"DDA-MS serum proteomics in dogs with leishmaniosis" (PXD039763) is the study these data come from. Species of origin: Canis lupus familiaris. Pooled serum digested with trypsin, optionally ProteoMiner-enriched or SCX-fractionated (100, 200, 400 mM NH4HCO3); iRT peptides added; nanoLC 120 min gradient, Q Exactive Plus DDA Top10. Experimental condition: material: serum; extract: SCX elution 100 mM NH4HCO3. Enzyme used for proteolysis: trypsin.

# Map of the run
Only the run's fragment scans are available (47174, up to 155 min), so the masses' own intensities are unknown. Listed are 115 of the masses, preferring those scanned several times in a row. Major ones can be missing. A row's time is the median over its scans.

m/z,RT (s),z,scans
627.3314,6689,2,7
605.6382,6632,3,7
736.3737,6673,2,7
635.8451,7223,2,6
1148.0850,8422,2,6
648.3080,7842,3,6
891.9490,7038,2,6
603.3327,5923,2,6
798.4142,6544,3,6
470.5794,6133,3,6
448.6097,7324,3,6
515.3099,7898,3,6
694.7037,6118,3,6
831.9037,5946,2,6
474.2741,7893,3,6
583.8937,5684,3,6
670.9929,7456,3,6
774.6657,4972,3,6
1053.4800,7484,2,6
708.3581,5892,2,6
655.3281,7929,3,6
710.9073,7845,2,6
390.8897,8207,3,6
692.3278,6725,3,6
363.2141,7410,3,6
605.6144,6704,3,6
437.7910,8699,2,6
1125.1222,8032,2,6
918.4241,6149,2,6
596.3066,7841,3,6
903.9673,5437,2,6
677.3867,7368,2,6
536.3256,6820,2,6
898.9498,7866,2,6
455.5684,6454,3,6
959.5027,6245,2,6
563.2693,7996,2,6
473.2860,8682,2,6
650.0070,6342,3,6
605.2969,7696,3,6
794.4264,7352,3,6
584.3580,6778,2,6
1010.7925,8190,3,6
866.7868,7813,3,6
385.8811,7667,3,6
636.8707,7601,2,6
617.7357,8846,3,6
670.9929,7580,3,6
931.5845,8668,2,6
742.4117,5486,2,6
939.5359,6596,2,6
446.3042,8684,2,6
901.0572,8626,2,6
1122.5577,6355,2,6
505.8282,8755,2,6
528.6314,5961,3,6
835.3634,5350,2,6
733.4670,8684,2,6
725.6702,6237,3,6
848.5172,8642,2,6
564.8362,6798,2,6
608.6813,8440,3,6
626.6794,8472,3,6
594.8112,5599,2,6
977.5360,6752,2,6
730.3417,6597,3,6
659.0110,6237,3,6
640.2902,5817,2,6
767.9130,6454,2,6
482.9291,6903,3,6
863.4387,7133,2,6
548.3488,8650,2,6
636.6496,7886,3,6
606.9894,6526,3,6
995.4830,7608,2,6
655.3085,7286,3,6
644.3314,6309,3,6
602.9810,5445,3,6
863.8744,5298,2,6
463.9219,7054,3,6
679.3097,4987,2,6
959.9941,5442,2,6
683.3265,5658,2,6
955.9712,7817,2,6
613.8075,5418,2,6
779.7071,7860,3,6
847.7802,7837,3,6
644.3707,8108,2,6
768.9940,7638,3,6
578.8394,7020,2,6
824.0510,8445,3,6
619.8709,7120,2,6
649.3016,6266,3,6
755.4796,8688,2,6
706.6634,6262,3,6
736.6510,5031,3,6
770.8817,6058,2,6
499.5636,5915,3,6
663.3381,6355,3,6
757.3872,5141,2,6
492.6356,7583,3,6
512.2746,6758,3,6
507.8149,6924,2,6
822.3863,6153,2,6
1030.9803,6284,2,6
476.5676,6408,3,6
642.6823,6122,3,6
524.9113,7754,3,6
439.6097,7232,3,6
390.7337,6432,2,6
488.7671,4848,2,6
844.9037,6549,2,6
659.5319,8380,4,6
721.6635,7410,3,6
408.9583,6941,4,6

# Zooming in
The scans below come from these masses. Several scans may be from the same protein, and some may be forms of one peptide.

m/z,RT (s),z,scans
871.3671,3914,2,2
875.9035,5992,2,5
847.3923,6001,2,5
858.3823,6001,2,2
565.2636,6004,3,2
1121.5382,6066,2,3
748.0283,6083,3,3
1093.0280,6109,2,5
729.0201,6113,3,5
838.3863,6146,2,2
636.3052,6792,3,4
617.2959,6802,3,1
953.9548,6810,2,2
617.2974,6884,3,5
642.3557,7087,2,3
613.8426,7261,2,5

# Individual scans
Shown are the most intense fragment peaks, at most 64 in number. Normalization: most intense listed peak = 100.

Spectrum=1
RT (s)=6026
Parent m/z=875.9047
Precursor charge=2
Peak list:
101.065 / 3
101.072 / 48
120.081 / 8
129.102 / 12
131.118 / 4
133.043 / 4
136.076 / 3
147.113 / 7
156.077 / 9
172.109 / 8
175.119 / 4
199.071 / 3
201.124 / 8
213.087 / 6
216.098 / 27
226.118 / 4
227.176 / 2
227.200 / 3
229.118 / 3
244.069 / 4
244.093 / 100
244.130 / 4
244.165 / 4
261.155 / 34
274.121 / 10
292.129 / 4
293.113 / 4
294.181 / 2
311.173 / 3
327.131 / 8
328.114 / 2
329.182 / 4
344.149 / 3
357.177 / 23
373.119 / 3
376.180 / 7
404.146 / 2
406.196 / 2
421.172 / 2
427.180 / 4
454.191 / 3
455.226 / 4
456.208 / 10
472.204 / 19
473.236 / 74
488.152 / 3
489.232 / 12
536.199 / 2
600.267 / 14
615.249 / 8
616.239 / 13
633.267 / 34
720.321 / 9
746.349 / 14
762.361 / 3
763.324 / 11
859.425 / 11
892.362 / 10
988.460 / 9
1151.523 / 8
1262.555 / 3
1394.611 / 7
Peak annotations: y1+ +K 147.11 | y2+ +N 261.16 | y3+ +D 376.18 | y4+ +P 473.24 | y5+ +C(+57.02) 633.27 | y6+ +L 746.35 | y7+ +L 859.43 | y8+ +E 988.46 | y9+ +Y 1151.52 | y11+ +DQ 1394.61 | b2+ +(+57.02)-AD 244.09 | b3+ +L 357.18 | b4+ +D 472.20 | b5+ +Q 600.27 | b6+ +Y 763.32 | b7+ +E 892.36 | y1-H2O+ 129.10 | y2-NH3+ 244.13 | y4-H2O+ 455.23 | y4-NH3+ 456.21 | y5-H2O+ 615.25 | y5-NH3+ 616.24 | y10-NH3+ 1262.56 | b4-H2O+ 454.19 | a1+ 101.07 | a2+ 216.10 | a3+ 329.18 | internal DL-CO 201.12 | internal PD 213.09 | internal LL 227.18 | internal DL 229.12 | internal LC(+57.02) 274.12 | internal QY 292.13 | internal YE 293.11 | internal PDN 327.13 | internal C(+57.02)PD 373.12 | internal YEL 406.20 | internal QYE 421.17 | internal DQYE 536.20 | imm C(cam) 133.04 | imm Y 136.08
Peptide candidates:
1) (+57.02)-ADLDQYELLC(+57.02)PDNK: moderate, 70%
2) another sequence or form: very weak, 30%

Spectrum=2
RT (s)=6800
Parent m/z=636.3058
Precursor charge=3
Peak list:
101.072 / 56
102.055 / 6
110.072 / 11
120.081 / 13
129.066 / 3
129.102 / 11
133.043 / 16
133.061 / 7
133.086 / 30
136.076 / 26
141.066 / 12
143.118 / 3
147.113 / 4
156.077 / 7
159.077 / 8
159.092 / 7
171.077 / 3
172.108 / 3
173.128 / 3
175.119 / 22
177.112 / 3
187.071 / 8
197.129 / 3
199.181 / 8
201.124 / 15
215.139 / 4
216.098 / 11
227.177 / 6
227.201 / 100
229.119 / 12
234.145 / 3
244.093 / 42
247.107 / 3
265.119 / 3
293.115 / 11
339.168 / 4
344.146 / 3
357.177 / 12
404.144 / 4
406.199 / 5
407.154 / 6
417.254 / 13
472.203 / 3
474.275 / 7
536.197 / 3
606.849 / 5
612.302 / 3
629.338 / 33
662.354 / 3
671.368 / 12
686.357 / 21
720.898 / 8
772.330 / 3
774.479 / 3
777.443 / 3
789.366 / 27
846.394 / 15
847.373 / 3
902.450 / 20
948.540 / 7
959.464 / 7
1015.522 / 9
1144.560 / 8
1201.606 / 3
Peak annotations: y1+ +R 175.12 | y3+ +NK 417.25 | y5+ +PD 629.34 | y6+ +C(+57.02) 789.37 | y7+ +L 902.45 | y8+ +L 1015.52 | y9+ +E 1144.56 | b1+ +(+57.02)-A 129.07 | b2+ +D 244.09 | b3+ +L 357.18 | b4+ +D 472.20 | y5-NH3+ 612.30 | y6-NH3+ 772.33 | b3-H2O+ 339.17 | a1+ 101.07 | a2+ 216.10 | internal DLD 344.15 | internal YEL 406.20 | internal DQY 407.15 | internal DQYE 536.20 | imm E 102.06 | imm C(cam) 133.04 | imm Y 136.08
Peptide candidates:
1) (+57.02)-ADLDQYELLC(+57.02)PDNKR: moderate, 70%
2) AD(+57.02)LDQYELLC(+57.02)PDNKR: very weak, 15%
3) another sequence or form: very weak, 15%
Localization is not certain.

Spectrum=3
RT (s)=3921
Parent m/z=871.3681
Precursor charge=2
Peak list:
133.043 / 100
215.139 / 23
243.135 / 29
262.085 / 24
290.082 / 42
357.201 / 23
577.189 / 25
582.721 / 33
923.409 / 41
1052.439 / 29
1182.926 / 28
Peak annotations: y8+ 923.41 | y9+ +E 1052.44 | b2+ +IE 243.14 | a2+ 215.14 | imm C(cam) 133.04
Peptide candidates:
1) IEC(+57.02)ESAESTEDC(+57.02)IAK: weak, 60%
2) another sequence or form: weak, 40%

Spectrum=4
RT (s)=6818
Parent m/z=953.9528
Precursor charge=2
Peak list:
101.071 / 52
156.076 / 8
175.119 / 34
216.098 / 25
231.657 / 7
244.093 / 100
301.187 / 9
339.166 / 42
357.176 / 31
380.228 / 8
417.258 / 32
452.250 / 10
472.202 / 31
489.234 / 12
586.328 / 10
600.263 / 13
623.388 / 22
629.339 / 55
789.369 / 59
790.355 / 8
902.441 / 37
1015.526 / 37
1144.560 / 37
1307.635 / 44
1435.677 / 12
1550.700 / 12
Peak annotations: y1+ +R 175.12 | y3+ +NK 417.26 | y5+ +PD 629.34 | y6+ +C(+57.02) 789.37 | y7+ +L 902.44 | y8+ +L 1015.53 | y9+ +E 1144.56 | y10+ +Y 1307.64 | y11+ +Q 1435.68 | y12+ +D 1550.70 | b2+ +(+57.02)-AD 244.09 | b3+ +L 357.18 | b4+ +D 472.20 | b5+ +Q 600.26 | b3-H2O+ 339.17 | a1+ 101.07 | a2+ 216.10
Peptide candidates:
1) (+57.02)-ADLDQYELLC(+57.02)PDNKR: weak, 60%
2) AD(+57.02)LDQYELLC(+57.02)PDNKR: very weak, 15%
3) another sequence or form: very weak, 25%
Localization is not certain.

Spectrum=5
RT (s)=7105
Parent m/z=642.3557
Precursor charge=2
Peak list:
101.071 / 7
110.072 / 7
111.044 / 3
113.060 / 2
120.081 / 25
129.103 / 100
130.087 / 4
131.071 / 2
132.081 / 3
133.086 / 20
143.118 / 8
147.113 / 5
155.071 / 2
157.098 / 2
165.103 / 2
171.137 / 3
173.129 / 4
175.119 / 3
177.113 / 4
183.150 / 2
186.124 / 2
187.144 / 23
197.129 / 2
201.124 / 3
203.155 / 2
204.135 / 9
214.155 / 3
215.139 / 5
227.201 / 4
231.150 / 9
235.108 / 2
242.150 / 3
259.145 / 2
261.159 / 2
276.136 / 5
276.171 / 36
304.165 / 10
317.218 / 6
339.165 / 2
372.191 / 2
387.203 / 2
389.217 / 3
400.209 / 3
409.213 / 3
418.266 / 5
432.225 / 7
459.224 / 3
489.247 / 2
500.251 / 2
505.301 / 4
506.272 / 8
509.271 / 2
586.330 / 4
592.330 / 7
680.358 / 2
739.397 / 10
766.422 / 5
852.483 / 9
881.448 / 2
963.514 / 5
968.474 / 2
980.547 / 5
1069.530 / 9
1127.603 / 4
Peak annotations: y1+ +K 147.11 | y2+ +G 204.14 | y3+ +L 317.22 | y4+ +T 418.27 | y5+ +S 505.30 | y6+ +S 592.33 | y7+ +F 739.40 | y8+ +L 852.48 | y9+ +Q 980.55 | y10+ +F 1127.60 | b1+ +(+57.02)-V 157.10 | b2+ +F 304.17 | b3+ +Q 432.23 | y1-NH3+ 130.09 | y2-H2O+ 186.12 | y9-NH3+ 963.51 | a1+ 129.10 | a2+ 276.17 | internal TL-CO 187.14 | internal TL-H2O 197.13 | internal QL-CO 214.16 | internal TL 215.14 | internal FS 235.11 | internal QL 242.15 | internal LF 261.16 | internal FQ 276.14 | internal FQL 389.22 | imm Q 101.07 | imm F 120.08
Peptide candidates:
1) (+57.02)-VFQLFSSTLGK: strong, 90%

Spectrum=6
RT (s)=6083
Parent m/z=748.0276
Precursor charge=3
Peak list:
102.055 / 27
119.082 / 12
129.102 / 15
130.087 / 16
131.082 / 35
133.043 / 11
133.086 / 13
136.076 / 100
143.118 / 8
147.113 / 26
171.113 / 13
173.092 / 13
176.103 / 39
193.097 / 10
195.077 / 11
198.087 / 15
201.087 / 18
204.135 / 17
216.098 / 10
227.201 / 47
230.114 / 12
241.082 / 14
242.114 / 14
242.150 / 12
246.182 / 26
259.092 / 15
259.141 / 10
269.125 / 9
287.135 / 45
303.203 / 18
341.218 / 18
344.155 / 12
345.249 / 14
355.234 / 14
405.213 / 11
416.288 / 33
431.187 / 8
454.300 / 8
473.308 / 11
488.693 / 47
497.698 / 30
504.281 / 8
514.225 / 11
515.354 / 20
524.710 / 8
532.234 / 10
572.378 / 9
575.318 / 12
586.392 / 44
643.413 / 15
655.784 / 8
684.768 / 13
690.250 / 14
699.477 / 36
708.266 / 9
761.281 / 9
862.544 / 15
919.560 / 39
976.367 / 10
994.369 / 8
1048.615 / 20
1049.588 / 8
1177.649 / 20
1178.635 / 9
Peak annotations: y1+ +K 147.11 | y2+ +V 246.18 | y3+ +V 345.25 | y4+ +A 416.29 | y5+ +V 515.35 | y6+ +A 586.39 | y7+ +L 699.48 | y8+ +Y 862.54 | y9+ +G 919.56 | y10+ +E 1048.62 | y11+ +E 1177.65 | b2+ +(+57.02)-TQ 287.14 | b3+ +G 344.16 | b4+ +S 431.19 | b5+ +T 532.23 | y1-H2O+ 129.10 | y1-NH3+ 130.09 | b2-H2O+ 269.13 | b5-H2O+ 514.23 | b7-H2O+ 761.28 | b9-H2O+ 976.37 | a1+ 131.08 | a2+ 259.14 | internal AV-CO 143.12 | internal AV 171.11 | internal TA 173.09 | internal NT-H2O 198.09 | internal AE 201.09 | internal NT 216.10 | internal EE-H2O 241.08 | internal AVA 242.15 | internal EE 259.09 | internal AVAV 341.22 | internal LAVA 355.23 | internal GYLA 405.21 | imm E 102.06 | imm C(cam) 133.04 | imm Y 136.08
Peptide candidates:
1) (+57.02)-TQGSTC(+57.02)SNTAEEGYLAVAVVK: moderate, 65%
2) another sequence or form: very weak, 35%

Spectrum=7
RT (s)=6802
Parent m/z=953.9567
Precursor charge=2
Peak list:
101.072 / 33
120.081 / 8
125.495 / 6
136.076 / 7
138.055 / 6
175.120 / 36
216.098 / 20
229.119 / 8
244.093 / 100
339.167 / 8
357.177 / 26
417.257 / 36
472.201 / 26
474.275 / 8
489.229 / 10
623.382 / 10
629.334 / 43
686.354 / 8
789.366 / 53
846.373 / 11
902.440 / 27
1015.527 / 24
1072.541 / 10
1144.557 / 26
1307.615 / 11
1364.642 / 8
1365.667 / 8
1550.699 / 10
Peak annotations: y1+ +R 175.12 | y3+ +NK 417.26 | y5+ +PD 629.33 | y6+ +C(+57.02) 789.37 | y7+ +L 902.44 | y8+ +L 1015.53 | y9+ +E 1144.56 | y12+ +DQY 1550.70 | b2+ +(+57.02)-AD 244.09 | b3+ +L 357.18 | b4+ +D 472.20 | b3-H2O+ 339.17 | a1+ 101.07 | a2+ 216.10 | internal DL 229.12 | imm Y 136.08
Peptide candidates:
1) (+57.02)-ADLDQYELLC(+57.02)PDNKR: weak, 60%
2) AD(+57.02)LDQYELLC(+57.02)PDNKR: very weak, 15%
3) another sequence or form: very weak, 25%
Localization is not certain.

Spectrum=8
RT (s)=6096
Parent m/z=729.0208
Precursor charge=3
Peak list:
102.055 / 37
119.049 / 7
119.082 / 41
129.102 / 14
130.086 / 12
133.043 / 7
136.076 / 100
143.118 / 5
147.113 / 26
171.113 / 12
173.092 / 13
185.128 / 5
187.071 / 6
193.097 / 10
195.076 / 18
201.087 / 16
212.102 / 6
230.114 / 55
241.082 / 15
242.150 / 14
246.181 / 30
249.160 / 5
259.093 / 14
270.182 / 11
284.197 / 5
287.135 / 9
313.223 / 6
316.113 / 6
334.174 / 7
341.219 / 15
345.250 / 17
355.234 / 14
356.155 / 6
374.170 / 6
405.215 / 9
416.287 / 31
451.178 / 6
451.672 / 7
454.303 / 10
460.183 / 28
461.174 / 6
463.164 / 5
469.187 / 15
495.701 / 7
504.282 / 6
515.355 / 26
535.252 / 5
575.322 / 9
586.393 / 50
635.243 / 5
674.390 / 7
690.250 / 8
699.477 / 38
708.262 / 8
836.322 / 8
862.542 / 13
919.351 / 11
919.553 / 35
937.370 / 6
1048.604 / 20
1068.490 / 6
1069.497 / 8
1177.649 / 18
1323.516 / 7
Peak annotations: y1+ +K 147.11 | y2+ +V 246.18 | y3+ +V 345.25 | y4+ +A 416.29 | y5+ +V 515.36 | y6+ +A 586.39 | y7+ +L 699.48 | y8+ +Y 862.54 | y9+ +G 919.55 | y10+ +E 1048.60 | y11+ +E 1177.65 | b2+ +TQ 230.11 | b3+ +G 287.14 | b4+ +S 374.17 | b6+ +TC(+57.02) 635.24 | b8+ +SN 836.32 | b9+ +T 937.37 | b13+ 1323.52 | y1-H2O+ 129.10 | y1-NH3+ 130.09 | b2-H2O+ 212.10 | b4-H2O+ 356.16 | b9-H2O+ 919.35 | internal AV-CO 143.12 | internal AV 171.11 | internal TA 173.09 | internal LA 185.13 | internal EG 187.07 | internal AE 201.09 | internal EE-H2O 241.08 | internal AVA 242.15 | internal EE 259.09 | internal VAV 270.18 | internal LAV 284.20 | internal EEG 316.11 | internal GYL 334.17 | internal AVAV 341.22 | internal LAVA 355.23 | internal GYLA 405.22 | internal TC(+57.02)SN 463.16 | imm E 102.06 | imm C(cam) 133.04 | imm Y 136.08
Peptide candidates:
1) TQGSTC(+57.02)SNTAEEGYLAVAVVK: very strong, 99%

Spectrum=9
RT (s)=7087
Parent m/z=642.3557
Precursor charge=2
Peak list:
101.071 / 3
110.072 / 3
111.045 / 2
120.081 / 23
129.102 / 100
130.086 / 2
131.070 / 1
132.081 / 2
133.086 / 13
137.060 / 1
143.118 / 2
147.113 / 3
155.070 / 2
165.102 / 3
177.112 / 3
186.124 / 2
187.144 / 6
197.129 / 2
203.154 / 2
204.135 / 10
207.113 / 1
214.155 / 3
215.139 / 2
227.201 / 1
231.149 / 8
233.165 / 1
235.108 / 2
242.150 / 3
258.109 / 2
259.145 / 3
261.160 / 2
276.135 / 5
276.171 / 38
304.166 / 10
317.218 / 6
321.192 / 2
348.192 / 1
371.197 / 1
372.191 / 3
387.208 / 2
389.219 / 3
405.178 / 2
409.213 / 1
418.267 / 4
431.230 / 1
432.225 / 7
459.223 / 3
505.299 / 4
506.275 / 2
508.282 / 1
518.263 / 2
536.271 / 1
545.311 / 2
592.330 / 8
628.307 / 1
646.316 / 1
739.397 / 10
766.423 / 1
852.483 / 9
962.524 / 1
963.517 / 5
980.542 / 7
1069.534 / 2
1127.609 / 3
Same precursor as scan 5 and at about the same time. Recurring here: scan 5's y3+, y4+, y5+, y6+, y7+, y8+, y9+ and y10+.
Peak annotations: y1+ +K 147.11 | y2+ +G 204.14 | y3+ +L 317.22 | y4+ +T 418.27 | y5+ +S 505.30 | y6+ +S 592.33 | y7+ +F 739.40 | y8+ +L 852.48 | y9+ +Q 980.54 | y10+ +F 1127.61 | b2+ +(+57.02)-VF 304.17 | b3+ +Q 432.23 | b4+ +L 545.31 | y1-NH3+ 130.09 | y2-H2O+ 186.12 | y9-H2O+ 962.52 | y9-NH3+ 963.52 | a1+ 129.10 | a2+ 276.17 | internal TL-CO 187.14 | internal TL-H2O 197.13 | internal FS-CO 207.11 | internal QL-CO 214.16 | internal TL 215.14 | internal LF-CO 233.17 | internal FS 235.11 | internal QL 242.15 | internal LF 261.16 | internal FQ 276.14 | internal LFS 348.19 | internal FQL 389.22 | imm Q 101.07 | imm F 120.08
Peptide candidates:
1) (+57.02)-VFQLFSSTLGK: strong, 85%
2) another sequence or form: very weak, 15%

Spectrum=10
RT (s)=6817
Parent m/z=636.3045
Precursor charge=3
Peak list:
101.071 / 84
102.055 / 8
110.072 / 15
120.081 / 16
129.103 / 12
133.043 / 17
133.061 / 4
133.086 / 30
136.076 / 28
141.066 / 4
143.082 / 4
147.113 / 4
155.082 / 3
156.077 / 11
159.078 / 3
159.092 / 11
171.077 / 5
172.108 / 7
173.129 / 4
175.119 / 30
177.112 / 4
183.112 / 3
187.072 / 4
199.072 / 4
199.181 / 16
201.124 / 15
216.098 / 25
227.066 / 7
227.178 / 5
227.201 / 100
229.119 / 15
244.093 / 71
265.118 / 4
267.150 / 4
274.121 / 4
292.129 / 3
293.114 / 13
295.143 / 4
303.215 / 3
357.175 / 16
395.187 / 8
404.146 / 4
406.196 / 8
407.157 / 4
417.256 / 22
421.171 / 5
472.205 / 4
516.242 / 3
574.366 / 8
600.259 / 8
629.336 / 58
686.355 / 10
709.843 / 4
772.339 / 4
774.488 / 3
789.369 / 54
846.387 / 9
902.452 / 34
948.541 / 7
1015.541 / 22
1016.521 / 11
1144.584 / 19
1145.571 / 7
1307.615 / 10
Peak annotations: y1+ +R 175.12 | y2+ +K 303.22 | y3+ +N 417.26 | y5+ +PD 629.34 | y6+ +C(+57.02) 789.37 | y6++ 395.19 | y7+ +L 902.45 | y8+ +L 1015.54 | y9+ +E 1144.58 | b2+ +(+57.02)-AD 244.09 | b3+ +L 357.18 | b4+ +D 472.21 | b5+ +Q 600.26 | y6-NH3+ 772.34 | y11-NH3++ 709.84 | a1+ 101.07 | a2+ 216.10 | internal LL-CO 199.18 | internal DL-CO 201.12 | internal LL 227.18 | internal DL 229.12 | internal YE-CO 265.12 | internal LC(+57.02) 274.12 | internal QY 292.13 | internal YE 293.11 | internal YEL 406.20 | internal DQY 407.16 | internal QYE 421.17 | imm E 102.06 | imm C(cam) 133.04 | imm Y 136.08
Peptide candidates:
1) (+57.02)-ADLDQYELLC(+57.02)PDNKR: moderate, 65%
2) AD(+57.02)LDQYELLC(+57.02)PDNKR: very weak, 10%
3) another sequence or form: very weak, 25%
Localization is not certain.

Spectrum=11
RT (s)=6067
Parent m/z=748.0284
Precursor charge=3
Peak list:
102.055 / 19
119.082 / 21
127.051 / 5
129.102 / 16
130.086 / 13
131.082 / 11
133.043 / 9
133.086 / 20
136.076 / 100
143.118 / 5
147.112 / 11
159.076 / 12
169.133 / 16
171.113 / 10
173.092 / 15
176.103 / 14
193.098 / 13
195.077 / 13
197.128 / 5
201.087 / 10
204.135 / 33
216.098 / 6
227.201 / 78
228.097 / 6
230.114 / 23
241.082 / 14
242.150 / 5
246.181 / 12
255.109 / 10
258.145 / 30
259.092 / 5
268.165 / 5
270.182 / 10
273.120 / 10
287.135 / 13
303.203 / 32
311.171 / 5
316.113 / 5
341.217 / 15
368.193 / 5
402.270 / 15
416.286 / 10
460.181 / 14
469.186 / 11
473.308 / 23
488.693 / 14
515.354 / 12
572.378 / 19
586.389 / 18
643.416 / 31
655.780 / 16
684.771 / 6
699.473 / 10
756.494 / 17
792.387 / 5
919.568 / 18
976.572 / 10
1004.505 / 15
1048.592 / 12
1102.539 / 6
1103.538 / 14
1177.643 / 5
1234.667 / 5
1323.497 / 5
Peak annotations: y1+ +K 147.11 | y2+ +V 246.18 | y4+ +AV 416.29 | y5+ +V 515.35 | y6+ +A 586.39 | y7+ +L 699.47 | y9+ +GY 919.57 | y10+ +E 1048.59 | y11+ +E(+57.02) 1234.67 | b2+ +TQ 230.11 | b3+ +G 287.14 | b12+ 1323.50 | y1-H2O+ 129.10 | y1-NH3+ 130.09 | internal AVA 242.15 | internal QGS-H2O 255.11 | internal VAV 270.18 | internal QGS 273.12 | internal AVAV 341.22 | imm E 102.06 | imm C(cam) 133.04 | imm Y 136.08
Peptide candidates:
1) TQGSTC(+57.02)SNTAE(+57.02)EGYLAVAVVK: very weak, 30%
2) (+57.02)-TQGSTC(+57.02)SNTAEEGYLAVAVVK: very weak, 10%
3) another sequence or form: weak, 60%
Localization is not certain.

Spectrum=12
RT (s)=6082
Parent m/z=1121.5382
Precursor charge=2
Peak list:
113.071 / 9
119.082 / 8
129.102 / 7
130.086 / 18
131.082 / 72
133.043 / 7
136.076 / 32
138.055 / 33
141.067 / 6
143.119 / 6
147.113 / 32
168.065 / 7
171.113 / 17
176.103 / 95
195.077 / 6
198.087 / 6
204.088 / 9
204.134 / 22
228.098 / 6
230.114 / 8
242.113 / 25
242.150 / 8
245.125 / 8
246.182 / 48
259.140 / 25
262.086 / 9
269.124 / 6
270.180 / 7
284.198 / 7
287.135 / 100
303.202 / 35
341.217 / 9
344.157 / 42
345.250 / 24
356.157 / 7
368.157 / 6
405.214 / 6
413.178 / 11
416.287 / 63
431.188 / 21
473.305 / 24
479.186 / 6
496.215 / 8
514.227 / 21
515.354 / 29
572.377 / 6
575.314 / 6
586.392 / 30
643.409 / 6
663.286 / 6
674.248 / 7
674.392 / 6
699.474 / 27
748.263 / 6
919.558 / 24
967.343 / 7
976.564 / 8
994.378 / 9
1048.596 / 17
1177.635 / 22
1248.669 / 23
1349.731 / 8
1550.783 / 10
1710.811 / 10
Compared with scan 8, the neutral mass is about 57.02 Da heavier. The peaks in common include scan 8's y3+, y4+, y5+, y6+, y7+, y9+, y10+ and y11+. Shifted by that mass: that scan's b2+ to 287.14, b3+ to 344.16, b4+ to 431.19, b9+ to 994.38.
Peak annotations: y1+ +K 147.11 | y2+ +V 246.18 | y3+ +V 345.25 | y4+ +A 416.29 | y5+ +V 515.35 | y6+ +A 586.39 | y7+ +L 699.47 | y9+ +GY 919.56 | y10+ +E 1048.60 | y11+ +E 1177.64 | y12+ +A 1248.67 | y13+ +T 1349.73 | y15+ +SN 1550.78 | y16+ +C(+57.02) 1710.81 | b2+ +(+57.02)-TQ 287.14 | b3+ +G 344.16 | b4+ +S 431.19 | b9+ 994.38 | y1-H2O+ 129.10 | y1-NH3+ 130.09 | b2-H2O+ 269.12 | b4-H2O+ 413.18 | b5-H2O+ 514.23 | b6-H2O+ 674.25 | a1+ 131.08 | a2+ 259.14 | internal AV-CO 143.12 | internal AV 171.11 | internal AVA 242.15 | internal TC(+57.02) 262.09 | internal VAV 270.18 | internal LAV 284.20 | internal AVAV 341.22 | internal GYLA 405.21 | imm C(cam) 133.04 | imm Y 136.08
Peptide candidates:
1) (+57.02)-TQGSTC(+57.02)SNTAEEGYLAVAVVK: moderate, 75%
2) another sequence or form: very weak, 25%

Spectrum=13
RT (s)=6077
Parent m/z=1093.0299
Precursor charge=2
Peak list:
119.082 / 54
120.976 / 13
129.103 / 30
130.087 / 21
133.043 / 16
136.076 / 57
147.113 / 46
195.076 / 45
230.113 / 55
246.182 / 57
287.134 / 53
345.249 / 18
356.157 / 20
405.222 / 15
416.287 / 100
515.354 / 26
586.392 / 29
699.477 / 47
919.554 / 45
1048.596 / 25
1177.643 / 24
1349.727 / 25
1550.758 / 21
The same neutral mass as scan 8, at another charge and at about the same time. Shared peaks include scan 8's y3+, y4+, y5+, y6+, y7+, y9+, y10+ and y11+.
Peak annotations: y1+ +K 147.11 | y2+ +V 246.18 | y3+ +V 345.25 | y4+ +A 416.29 | y5+ +V 515.35 | y6+ +A 586.39 | y7+ +L 699.48 | y9+ +GY 919.55 | y10+ +E 1048.60 | y11+ +E 1177.64 | y13+ +TA 1349.73 | b2+ +TQ 230.11 | b3+ +G 287.13 | y1-H2O+ 129.10 | y1-NH3+ 130.09 | b4-H2O+ 356.16 | imm C(cam) 133.04 | imm Y 136.08
Peptide candidates:
1) TQGSTC(+57.02)SNTAEEGYLAVAVVK: very strong, 99%

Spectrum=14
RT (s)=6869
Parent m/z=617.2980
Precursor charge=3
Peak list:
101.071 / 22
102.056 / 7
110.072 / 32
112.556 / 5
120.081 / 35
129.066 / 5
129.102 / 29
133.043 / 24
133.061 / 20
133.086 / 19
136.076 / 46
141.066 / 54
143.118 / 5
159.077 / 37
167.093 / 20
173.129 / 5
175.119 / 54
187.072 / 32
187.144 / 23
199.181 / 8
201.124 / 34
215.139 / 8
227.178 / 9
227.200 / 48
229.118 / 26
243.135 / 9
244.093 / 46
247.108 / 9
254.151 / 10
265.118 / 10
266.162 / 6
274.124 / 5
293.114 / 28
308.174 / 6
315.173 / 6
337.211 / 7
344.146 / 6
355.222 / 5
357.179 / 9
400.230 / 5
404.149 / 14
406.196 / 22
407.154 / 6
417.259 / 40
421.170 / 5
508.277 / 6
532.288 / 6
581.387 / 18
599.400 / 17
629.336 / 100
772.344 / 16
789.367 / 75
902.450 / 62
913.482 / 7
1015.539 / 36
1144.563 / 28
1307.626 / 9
Peak annotations: y1+ +R 175.12 | y3+ +NK 417.26 | y4+ +D 532.29 | y5+ +P 629.34 | y5++ 315.17 | y6+ +C(+57.02) 789.37 | y7+ +L 902.45 | y8+ +L 1015.54 | y8++ 508.28 | y9+ +E 1144.56 | y10+ +Y 1307.63 | b2+ +AD 187.07 | y3-NH3+ 400.23 | y6-NH3+ 772.34 | a2+ 159.08 | internal DL-CO 201.12 | internal EL-CO 215.14 | internal DL 229.12 | internal EL 243.14 | internal DQ 244.09 | internal YE-CO 265.12 | internal LC(+57.02) 274.12 | internal YE 293.11 | internal DLD 344.15 | internal LDQ 357.18 | internal YEL 406.20 | internal DQY 407.15 | internal QYE 421.17 | imm Q 101.07 | imm E 102.06 | imm C(cam) 133.04 | imm Y 136.08
Peptide candidates:
1) ADLDQYELLC(+57.02)PDNKR: very strong, 99%

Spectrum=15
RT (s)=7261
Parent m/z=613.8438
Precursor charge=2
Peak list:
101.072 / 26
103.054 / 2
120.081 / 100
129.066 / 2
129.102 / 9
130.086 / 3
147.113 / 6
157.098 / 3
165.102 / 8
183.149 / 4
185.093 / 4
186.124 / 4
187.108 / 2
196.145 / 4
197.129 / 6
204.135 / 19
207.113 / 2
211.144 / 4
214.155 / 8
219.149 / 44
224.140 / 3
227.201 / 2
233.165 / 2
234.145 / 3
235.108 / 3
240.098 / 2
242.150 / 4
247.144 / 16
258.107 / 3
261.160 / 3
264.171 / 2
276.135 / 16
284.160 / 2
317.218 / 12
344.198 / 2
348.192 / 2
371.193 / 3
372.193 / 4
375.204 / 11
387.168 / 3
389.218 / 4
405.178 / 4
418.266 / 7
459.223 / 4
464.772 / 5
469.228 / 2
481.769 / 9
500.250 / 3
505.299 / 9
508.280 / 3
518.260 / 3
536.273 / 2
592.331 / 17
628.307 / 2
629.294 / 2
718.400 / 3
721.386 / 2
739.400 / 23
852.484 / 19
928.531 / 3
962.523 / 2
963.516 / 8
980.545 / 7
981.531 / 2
Relative to scan 5, this peptide measures about 57.02 Da lighter. Recurring here: that scan's y2+, y3+, y4+, y5+, y6+, y7+, y8+ and y9+. Shifted by that mass: that scan's b2+ to 247.14, b3+ to 375.20.
Peak annotations: y1+ +K 147.11 | y2+ +G 204.14 | y3+ +L 317.22 | y4+ +T 418.27 | y5+ +S 505.30 | y6+ +S 592.33 | y7+ +F 739.40 | y8+ +L 852.48 | y9+ +Q 980.55 | b2+ +VF 247.14 | b3+ +Q 375.20 | y1-H2O+ 129.10 | y1-NH3+ 130.09 | y2-H2O+ 186.12 | y2-NH3+ 187.11 | y7-H2O+ 721.39 | y9-H2O+ 962.52 | y9-NH3+ 963.52 | y9-H2O++ 481.77 | a2+ 219.15 | internal FS-CO 207.11 | internal QL-CO 214.16 | internal LF-CO 233.17 | internal FS 235.11 | internal QL 242.15 | internal LF 261.16 | internal FQ 276.14 | internal LFS 348.19 | internal FQL 389.22 | imm Q 101.07 | imm F 120.08
Peptide candidates:
1) VFQLFSSTLGK: very strong, 99%

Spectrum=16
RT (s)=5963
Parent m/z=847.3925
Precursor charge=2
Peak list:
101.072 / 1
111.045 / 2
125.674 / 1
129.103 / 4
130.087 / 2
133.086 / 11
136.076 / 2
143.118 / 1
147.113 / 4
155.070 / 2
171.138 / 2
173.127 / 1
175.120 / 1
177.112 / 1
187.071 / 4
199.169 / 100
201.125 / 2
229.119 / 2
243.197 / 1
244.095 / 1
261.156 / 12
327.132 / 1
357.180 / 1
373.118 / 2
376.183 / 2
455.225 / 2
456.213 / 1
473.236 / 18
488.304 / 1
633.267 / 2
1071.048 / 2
Relative to scan 14, this peptide measures about 156.10 Da lighter. Recurring here: scan 14's b2+. Moved by the same mass: that scan's y3+ to 261.16 (y2+ here), y4+ to 376.18 (y3+ here), y5+ to 473.24 (y4+ here), y6+ to 633.27 (y5+ here).
Peak annotations: y1+ +K 147.11 | y2+ +N 261.16 | y3+ +D 376.18 | y4+ +P 473.24 | y5+ +C(+57.02) 633.27 | b2+ +AD 187.07 | y1-H2O+ 129.10 | y1-NH3+ 130.09 | y4-H2O+ 455.23 | y4-NH3+ 456.21 | internal PDN 327.13 | internal C(+57.02)PD 373.12 | imm Q 101.07 | imm Y 136.08
Peptide candidates:
1) ADLDQYELLC(+57.02)PDNK: strong, 90%

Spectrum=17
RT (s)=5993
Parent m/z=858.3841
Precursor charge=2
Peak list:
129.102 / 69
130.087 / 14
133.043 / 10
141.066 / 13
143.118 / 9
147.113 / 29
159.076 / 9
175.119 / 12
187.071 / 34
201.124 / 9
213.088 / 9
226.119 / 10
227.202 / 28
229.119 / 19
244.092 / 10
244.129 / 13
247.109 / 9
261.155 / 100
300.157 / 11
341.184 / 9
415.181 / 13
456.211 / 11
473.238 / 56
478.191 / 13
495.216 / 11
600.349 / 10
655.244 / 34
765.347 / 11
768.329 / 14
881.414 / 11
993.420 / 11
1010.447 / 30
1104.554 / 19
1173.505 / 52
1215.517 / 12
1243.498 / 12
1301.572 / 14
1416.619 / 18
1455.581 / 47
Relative to scan 16, the neutral mass is about 21.98 Da heavier. The peaks in common include that scan's b2+, y1+ and y2+. Moved by the same mass: scan 16's y4+ to 495.22, y5+ to 655.24.
Peak annotations: y1+ +K 147.11 | y2+ +N 261.16 | y4+ +PD(+21.98) 495.22 | y5+ +C(+57.02) 655.24 | y6+ +L 768.33 | y7+ +L 881.41 | y8+ +E 1010.45 | y9+ +Y 1173.51 | y10+ +Q 1301.57 | y11+ +D 1416.62 | y12++ +L 765.35 | b2+ +AD 187.07 | b3+ +L 300.16 | b4+ +D 415.18 | b12+ 1455.58 | y1-H2O+ 129.10 | y1-NH3+ 130.09 | y2-NH3+ 244.13 | y4-NH3+ 478.19 | y8-NH3+ 993.42 | a2+ 159.08 | internal DL-CO 201.12 | internal DL 229.12 | internal DQ 244.09 | imm C(cam) 133.04
Peptide candidates:
1) ADLDQYELLC(+57.02)PDNK plus a sodium ion in place of a proton (+21.982 Da), site not determined: strong, 90%

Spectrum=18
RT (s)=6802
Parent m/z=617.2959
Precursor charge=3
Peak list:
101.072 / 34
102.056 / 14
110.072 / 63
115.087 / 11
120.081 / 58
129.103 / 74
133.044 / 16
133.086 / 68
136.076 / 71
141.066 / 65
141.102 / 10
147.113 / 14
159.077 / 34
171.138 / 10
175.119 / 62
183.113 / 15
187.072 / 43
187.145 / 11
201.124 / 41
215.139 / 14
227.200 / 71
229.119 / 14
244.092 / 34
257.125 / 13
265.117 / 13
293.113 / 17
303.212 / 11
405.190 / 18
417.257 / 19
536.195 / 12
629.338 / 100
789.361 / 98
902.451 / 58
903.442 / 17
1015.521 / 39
Same precursor as scan 14. Shared peaks include scan 14's b2+, y1+, y3+, y5+, y6+, y7+ and y8+.
Peak annotations: y1+ +R 175.12 | y2+ +K 303.21 | y3+ +N 417.26 | y5+ +PD 629.34 | y6+ +C(+57.02) 789.36 | y7+ +L 902.45 | y8+ +L 1015.52 | b2+ +AD 187.07 | a2+ 159.08 | internal DL-CO 201.12 | internal DL 229.12 | internal DQ 244.09 | internal YE-CO 265.12 | internal YE 293.11 | internal DQYE 536.20 | imm Q 101.07 | imm E 102.06 | imm C(cam) 133.04 | imm Y 136.08
Peptide candidates:
1) ADLDQYELLC(+57.02)PDNKR: very strong, 99%

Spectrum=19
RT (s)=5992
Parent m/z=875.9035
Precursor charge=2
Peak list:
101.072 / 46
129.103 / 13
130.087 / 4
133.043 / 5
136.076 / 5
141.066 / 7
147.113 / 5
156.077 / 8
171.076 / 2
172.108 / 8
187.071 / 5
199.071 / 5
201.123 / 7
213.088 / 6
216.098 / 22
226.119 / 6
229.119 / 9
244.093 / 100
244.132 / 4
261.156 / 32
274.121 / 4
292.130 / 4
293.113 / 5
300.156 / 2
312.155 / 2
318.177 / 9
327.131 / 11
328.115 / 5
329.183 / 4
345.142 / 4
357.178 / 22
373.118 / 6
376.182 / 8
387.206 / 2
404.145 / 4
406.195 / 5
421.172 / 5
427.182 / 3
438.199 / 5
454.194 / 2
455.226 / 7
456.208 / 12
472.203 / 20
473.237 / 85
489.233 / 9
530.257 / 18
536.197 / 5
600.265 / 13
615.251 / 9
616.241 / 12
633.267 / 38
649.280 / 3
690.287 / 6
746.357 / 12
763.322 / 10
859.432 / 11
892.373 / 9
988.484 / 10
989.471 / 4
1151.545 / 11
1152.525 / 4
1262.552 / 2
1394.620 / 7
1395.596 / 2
Compared with scan 16, the neutral mass is about 57.02 Da heavier. Recurring here: scan 16's y1+, y2+, y3+, y4+ and y5+. Shifted by that mass: that scan's b2+ to 244.09.
Peak annotations: y1+ +K 147.11 | y2+ +N 261.16 | y3+ +D 376.18 | y4+ +P 473.24 | y5+ +C(+57.02) 633.27 | y6+ +L 746.36 | y7+ +L 859.43 | y8+ +E 988.48 | y9+ +Y 1151.55 | y11+ +DQ 1394.62 | b2+ +(+57.02)-AD 244.09 | b3+ +L 357.18 | b4+ +D 472.20 | b5+ +Q 600.27 | b6+ +Y 763.32 | b7+ +E 892.37 | y1-H2O+ 129.10 | y1-NH3+ 130.09 | y2-NH3+ 244.13 | y4-H2O+ 455.23 | y4-NH3+ 456.21 | y5-H2O+ 615.25 | y5-NH3+ 616.24 | b4-H2O+ 454.19 | a1+ 101.07 | a2+ 216.10 | a3+ 329.18 | internal DL-CO 201.12 | internal PD 213.09 | internal DL 229.12 | internal LC(+57.02) 274.12 | internal QY 292.13 | internal YE 293.11 | internal PDN 327.13 | internal C(+57.02)PD 373.12 | internal LLC(+57.02) 387.21 | internal YEL 406.20 | internal QYE 421.17 | internal DQYE 536.20 | imm C(cam) 133.04 | imm Y 136.08
Peptide candidates:
1) (+57.02)-ADLDQYELLC(+57.02)PDNK: moderate, 70%
2) another sequence or form: very weak, 30%

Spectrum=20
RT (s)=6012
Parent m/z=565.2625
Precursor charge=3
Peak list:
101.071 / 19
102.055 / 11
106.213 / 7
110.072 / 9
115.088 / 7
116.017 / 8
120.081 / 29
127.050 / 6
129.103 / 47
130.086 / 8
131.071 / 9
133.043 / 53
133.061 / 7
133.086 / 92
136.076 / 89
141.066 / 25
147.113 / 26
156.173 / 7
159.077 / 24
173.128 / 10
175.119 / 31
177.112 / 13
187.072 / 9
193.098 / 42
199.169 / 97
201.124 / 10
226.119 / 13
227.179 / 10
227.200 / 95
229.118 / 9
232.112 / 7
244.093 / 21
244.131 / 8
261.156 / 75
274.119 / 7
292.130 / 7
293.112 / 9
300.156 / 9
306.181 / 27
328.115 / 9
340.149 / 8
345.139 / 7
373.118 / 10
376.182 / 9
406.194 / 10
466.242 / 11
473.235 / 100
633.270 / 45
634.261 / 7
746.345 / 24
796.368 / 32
The same neutral mass as scan 16, at another charge. Shared peaks include that scan's b2+, y1+, y2+, y3+, y4+ and y5+.
Peak annotations: y1+ +K 147.11 | y2+ +N 261.16 | y3+ +D 376.18 | y4+ +P 473.24 | y5+ +C(+57.02) 633.27 | y6+ +L 746.35 | b2+ +AD 187.07 | b3+ +L 300.16 | y1-H2O+ 129.10 | y1-NH3+ 130.09 | y2-NH3+ 244.13 | a2+ 159.08 | internal C(+57.02)PD 373.12 | internal YEL 406.19 | imm Q 101.07 | imm E 102.06 | imm C(cam) 133.04 | imm Y 136.08
Peptide candidates:
1) ADLDQYELLC(+57.02)PDNK: very strong, 99%

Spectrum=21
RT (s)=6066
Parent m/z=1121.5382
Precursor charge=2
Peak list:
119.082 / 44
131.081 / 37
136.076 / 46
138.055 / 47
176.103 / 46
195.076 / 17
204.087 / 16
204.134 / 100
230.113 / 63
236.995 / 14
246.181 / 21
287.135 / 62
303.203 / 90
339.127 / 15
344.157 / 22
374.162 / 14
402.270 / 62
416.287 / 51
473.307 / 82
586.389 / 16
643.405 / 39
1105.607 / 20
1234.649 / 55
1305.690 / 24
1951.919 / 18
Peak annotations: none made
Peptide candidates: no confident match

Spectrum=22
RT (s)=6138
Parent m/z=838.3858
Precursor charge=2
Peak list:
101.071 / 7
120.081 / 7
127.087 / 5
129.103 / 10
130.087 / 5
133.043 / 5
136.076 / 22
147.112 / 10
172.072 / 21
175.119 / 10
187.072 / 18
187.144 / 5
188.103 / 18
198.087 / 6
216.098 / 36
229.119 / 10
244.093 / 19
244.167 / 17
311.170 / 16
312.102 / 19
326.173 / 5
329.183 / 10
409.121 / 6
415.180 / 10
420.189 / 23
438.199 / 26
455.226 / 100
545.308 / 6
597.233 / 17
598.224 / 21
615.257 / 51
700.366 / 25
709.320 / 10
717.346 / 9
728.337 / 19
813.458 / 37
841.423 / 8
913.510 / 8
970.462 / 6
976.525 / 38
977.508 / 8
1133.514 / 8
Compared with scan 20, the neutral mass is about 18.01 Da lighter. Shared peaks include scan 20's b2+ and y1+. Moved by the same mass: that scan's y4+ to 455.23, y5+ to 615.26, y6+ to 728.34.
Peak annotations: y1+ +K 147.11 | y4+ +PD(-18.01)N 455.23 | y5+ +C(+57.02) 615.26 | y6+ +L 728.34 | y7+ +L 841.42 | y8+ +E 970.46 | y9+ +Y 1133.51 | b2+ +AD 187.07 | b4+ +LD 415.18 | y1-H2O+ 129.10 | y1-NH3+ 130.09 | y4-NH3+ 438.20 | y5-H2O+ 597.23 | y5-NH3+ 598.22 | internal DQ-CO 216.10 | internal DL 229.12 | internal DQ 244.09 | imm Q 101.07 | imm C(cam) 133.04 | imm Y 136.08
Peptide candidates:
1) ADLDQYELLC(+57.02)PD(-18.01)NK: strong, 85%
2) another sequence or form: very weak, 15%

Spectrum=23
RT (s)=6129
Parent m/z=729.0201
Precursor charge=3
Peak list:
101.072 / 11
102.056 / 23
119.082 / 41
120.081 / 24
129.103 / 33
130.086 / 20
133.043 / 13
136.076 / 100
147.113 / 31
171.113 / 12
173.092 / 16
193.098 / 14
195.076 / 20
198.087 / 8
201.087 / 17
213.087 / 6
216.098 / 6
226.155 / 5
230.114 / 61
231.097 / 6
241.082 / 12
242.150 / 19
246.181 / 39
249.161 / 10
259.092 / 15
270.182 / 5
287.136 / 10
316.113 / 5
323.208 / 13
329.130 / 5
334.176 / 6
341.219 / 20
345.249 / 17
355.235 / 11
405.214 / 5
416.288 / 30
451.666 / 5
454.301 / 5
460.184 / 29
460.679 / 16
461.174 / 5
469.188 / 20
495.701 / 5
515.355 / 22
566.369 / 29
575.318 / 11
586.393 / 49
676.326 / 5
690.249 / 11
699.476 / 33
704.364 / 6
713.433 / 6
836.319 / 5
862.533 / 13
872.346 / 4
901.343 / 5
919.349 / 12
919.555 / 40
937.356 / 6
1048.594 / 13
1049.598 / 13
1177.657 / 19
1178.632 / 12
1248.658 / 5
The same precursor as scan 8. Recurring here: that scan's y4+, y5+, y6+, y7+, y8+, y9+, y10+ and y11+.
Peak annotations: y1+ +K 147.11 | y2+ +V 246.18 | y3+ +V 345.25 | y4+ +A 416.29 | y5+ +V 515.36 | y6+ +A 586.39 | y7+ +L 699.48 | y8+ +Y 862.53 | y9+ +G 919.56 | y10+ +E 1048.59 | y11+ +E 1177.66 | b2+ +TQ 230.11 | b3+ +G 287.14 | b8+ 836.32 | b9+ +T 937.36 | y1-H2O+ 129.10 | y1-NH3+ 130.09 | b2-NH3+ 213.09 | b9-H2O+ 919.35 | internal AV 171.11 | internal TA 173.09 | internal NT-H2O 198.09 | internal AE 201.09 | internal NT 216.10 | internal EE-CO 231.10 | internal EE-H2O 241.08 | internal AVA 242.15 | internal EE 259.09 | internal VAV 270.18 | internal EEG 316.11 | internal GYL 334.18 | internal AVAV 341.22 | internal LAVA 355.24 | internal GYLA 405.21 | imm Q 101.07 | imm E 102.06 | imm C(cam) 133.04 | imm Y 136.08 | y10+ 13C 1049.60
Peptide candidates:
1) TQGSTC(+57.02)SNTAEEGYLAVAVVK: very strong, 99%

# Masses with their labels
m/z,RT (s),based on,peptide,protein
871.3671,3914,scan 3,IEC(+57.02)ESAESTEDC(+57.02)IAK (uncertain),"INHCA, if the peptide is right"
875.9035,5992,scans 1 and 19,(+57.02)-ADLDQYELLC(+57.02)PDNK (uncertain),"INHCA, if the peptide is right"
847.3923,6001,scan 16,ADLDQYELLC(+57.02)PDNK,INHCA
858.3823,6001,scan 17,"ADLDQYELLC(+57.02)PDNK, carrying a sodium ion in place of a proton (+21.982 Da) at an undetermined site",INHCA
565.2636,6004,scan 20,ADLDQYELLC(+57.02)PDNK,INHCA
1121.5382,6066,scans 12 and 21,(+57.02)-TQGSTC(+57.02)SNTAEEGYLAVAVVK (uncertain),"INHCA, if the peptide is right"
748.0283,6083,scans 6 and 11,(+57.02)-TQGSTC(+57.02)SNTAEEGYLAVAVVK (uncertain),"INHCA, if the peptide is right"
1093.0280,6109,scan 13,TQGSTC(+57.02)SNTAEEGYLAVAVVK,INHCA
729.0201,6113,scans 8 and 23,TQGSTC(+57.02)SNTAEEGYLAVAVVK,INHCA
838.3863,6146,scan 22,ADLDQYELLC(+57.02)PD(-18.01)NK,INHCA
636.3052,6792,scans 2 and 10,(+57.02)-ADLDQYELLC(+57.02)PDNKR (site uncertain),INHCA
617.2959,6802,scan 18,ADLDQYELLC(+57.02)PDNKR,INHCA
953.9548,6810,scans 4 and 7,(+57.02)-ADLDQYELLC(+57.02)PDNKR (uncertain),"INHCA, if the peptide is right"
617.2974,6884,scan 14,ADLDQYELLC(+57.02)PDNKR,INHCA
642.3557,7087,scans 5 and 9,(+57.02)-VFQLFSSTLGK,INHCA
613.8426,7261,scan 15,VFQLFSSTLGK,INHCA

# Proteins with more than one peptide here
- Scans 2, 5, 8, 9, 13, 14, 15, 16, 17, 18, 20, 22 and 23: 4 peptides of Serotransferrin (INHCA, A0A8C0TKF4). These scans cover residues 291-305, 354-364 and 487-507 of its 756 residues. Scans 1, 3, 4, 6, 7, 10, 11, 12 and 19 may belong here too.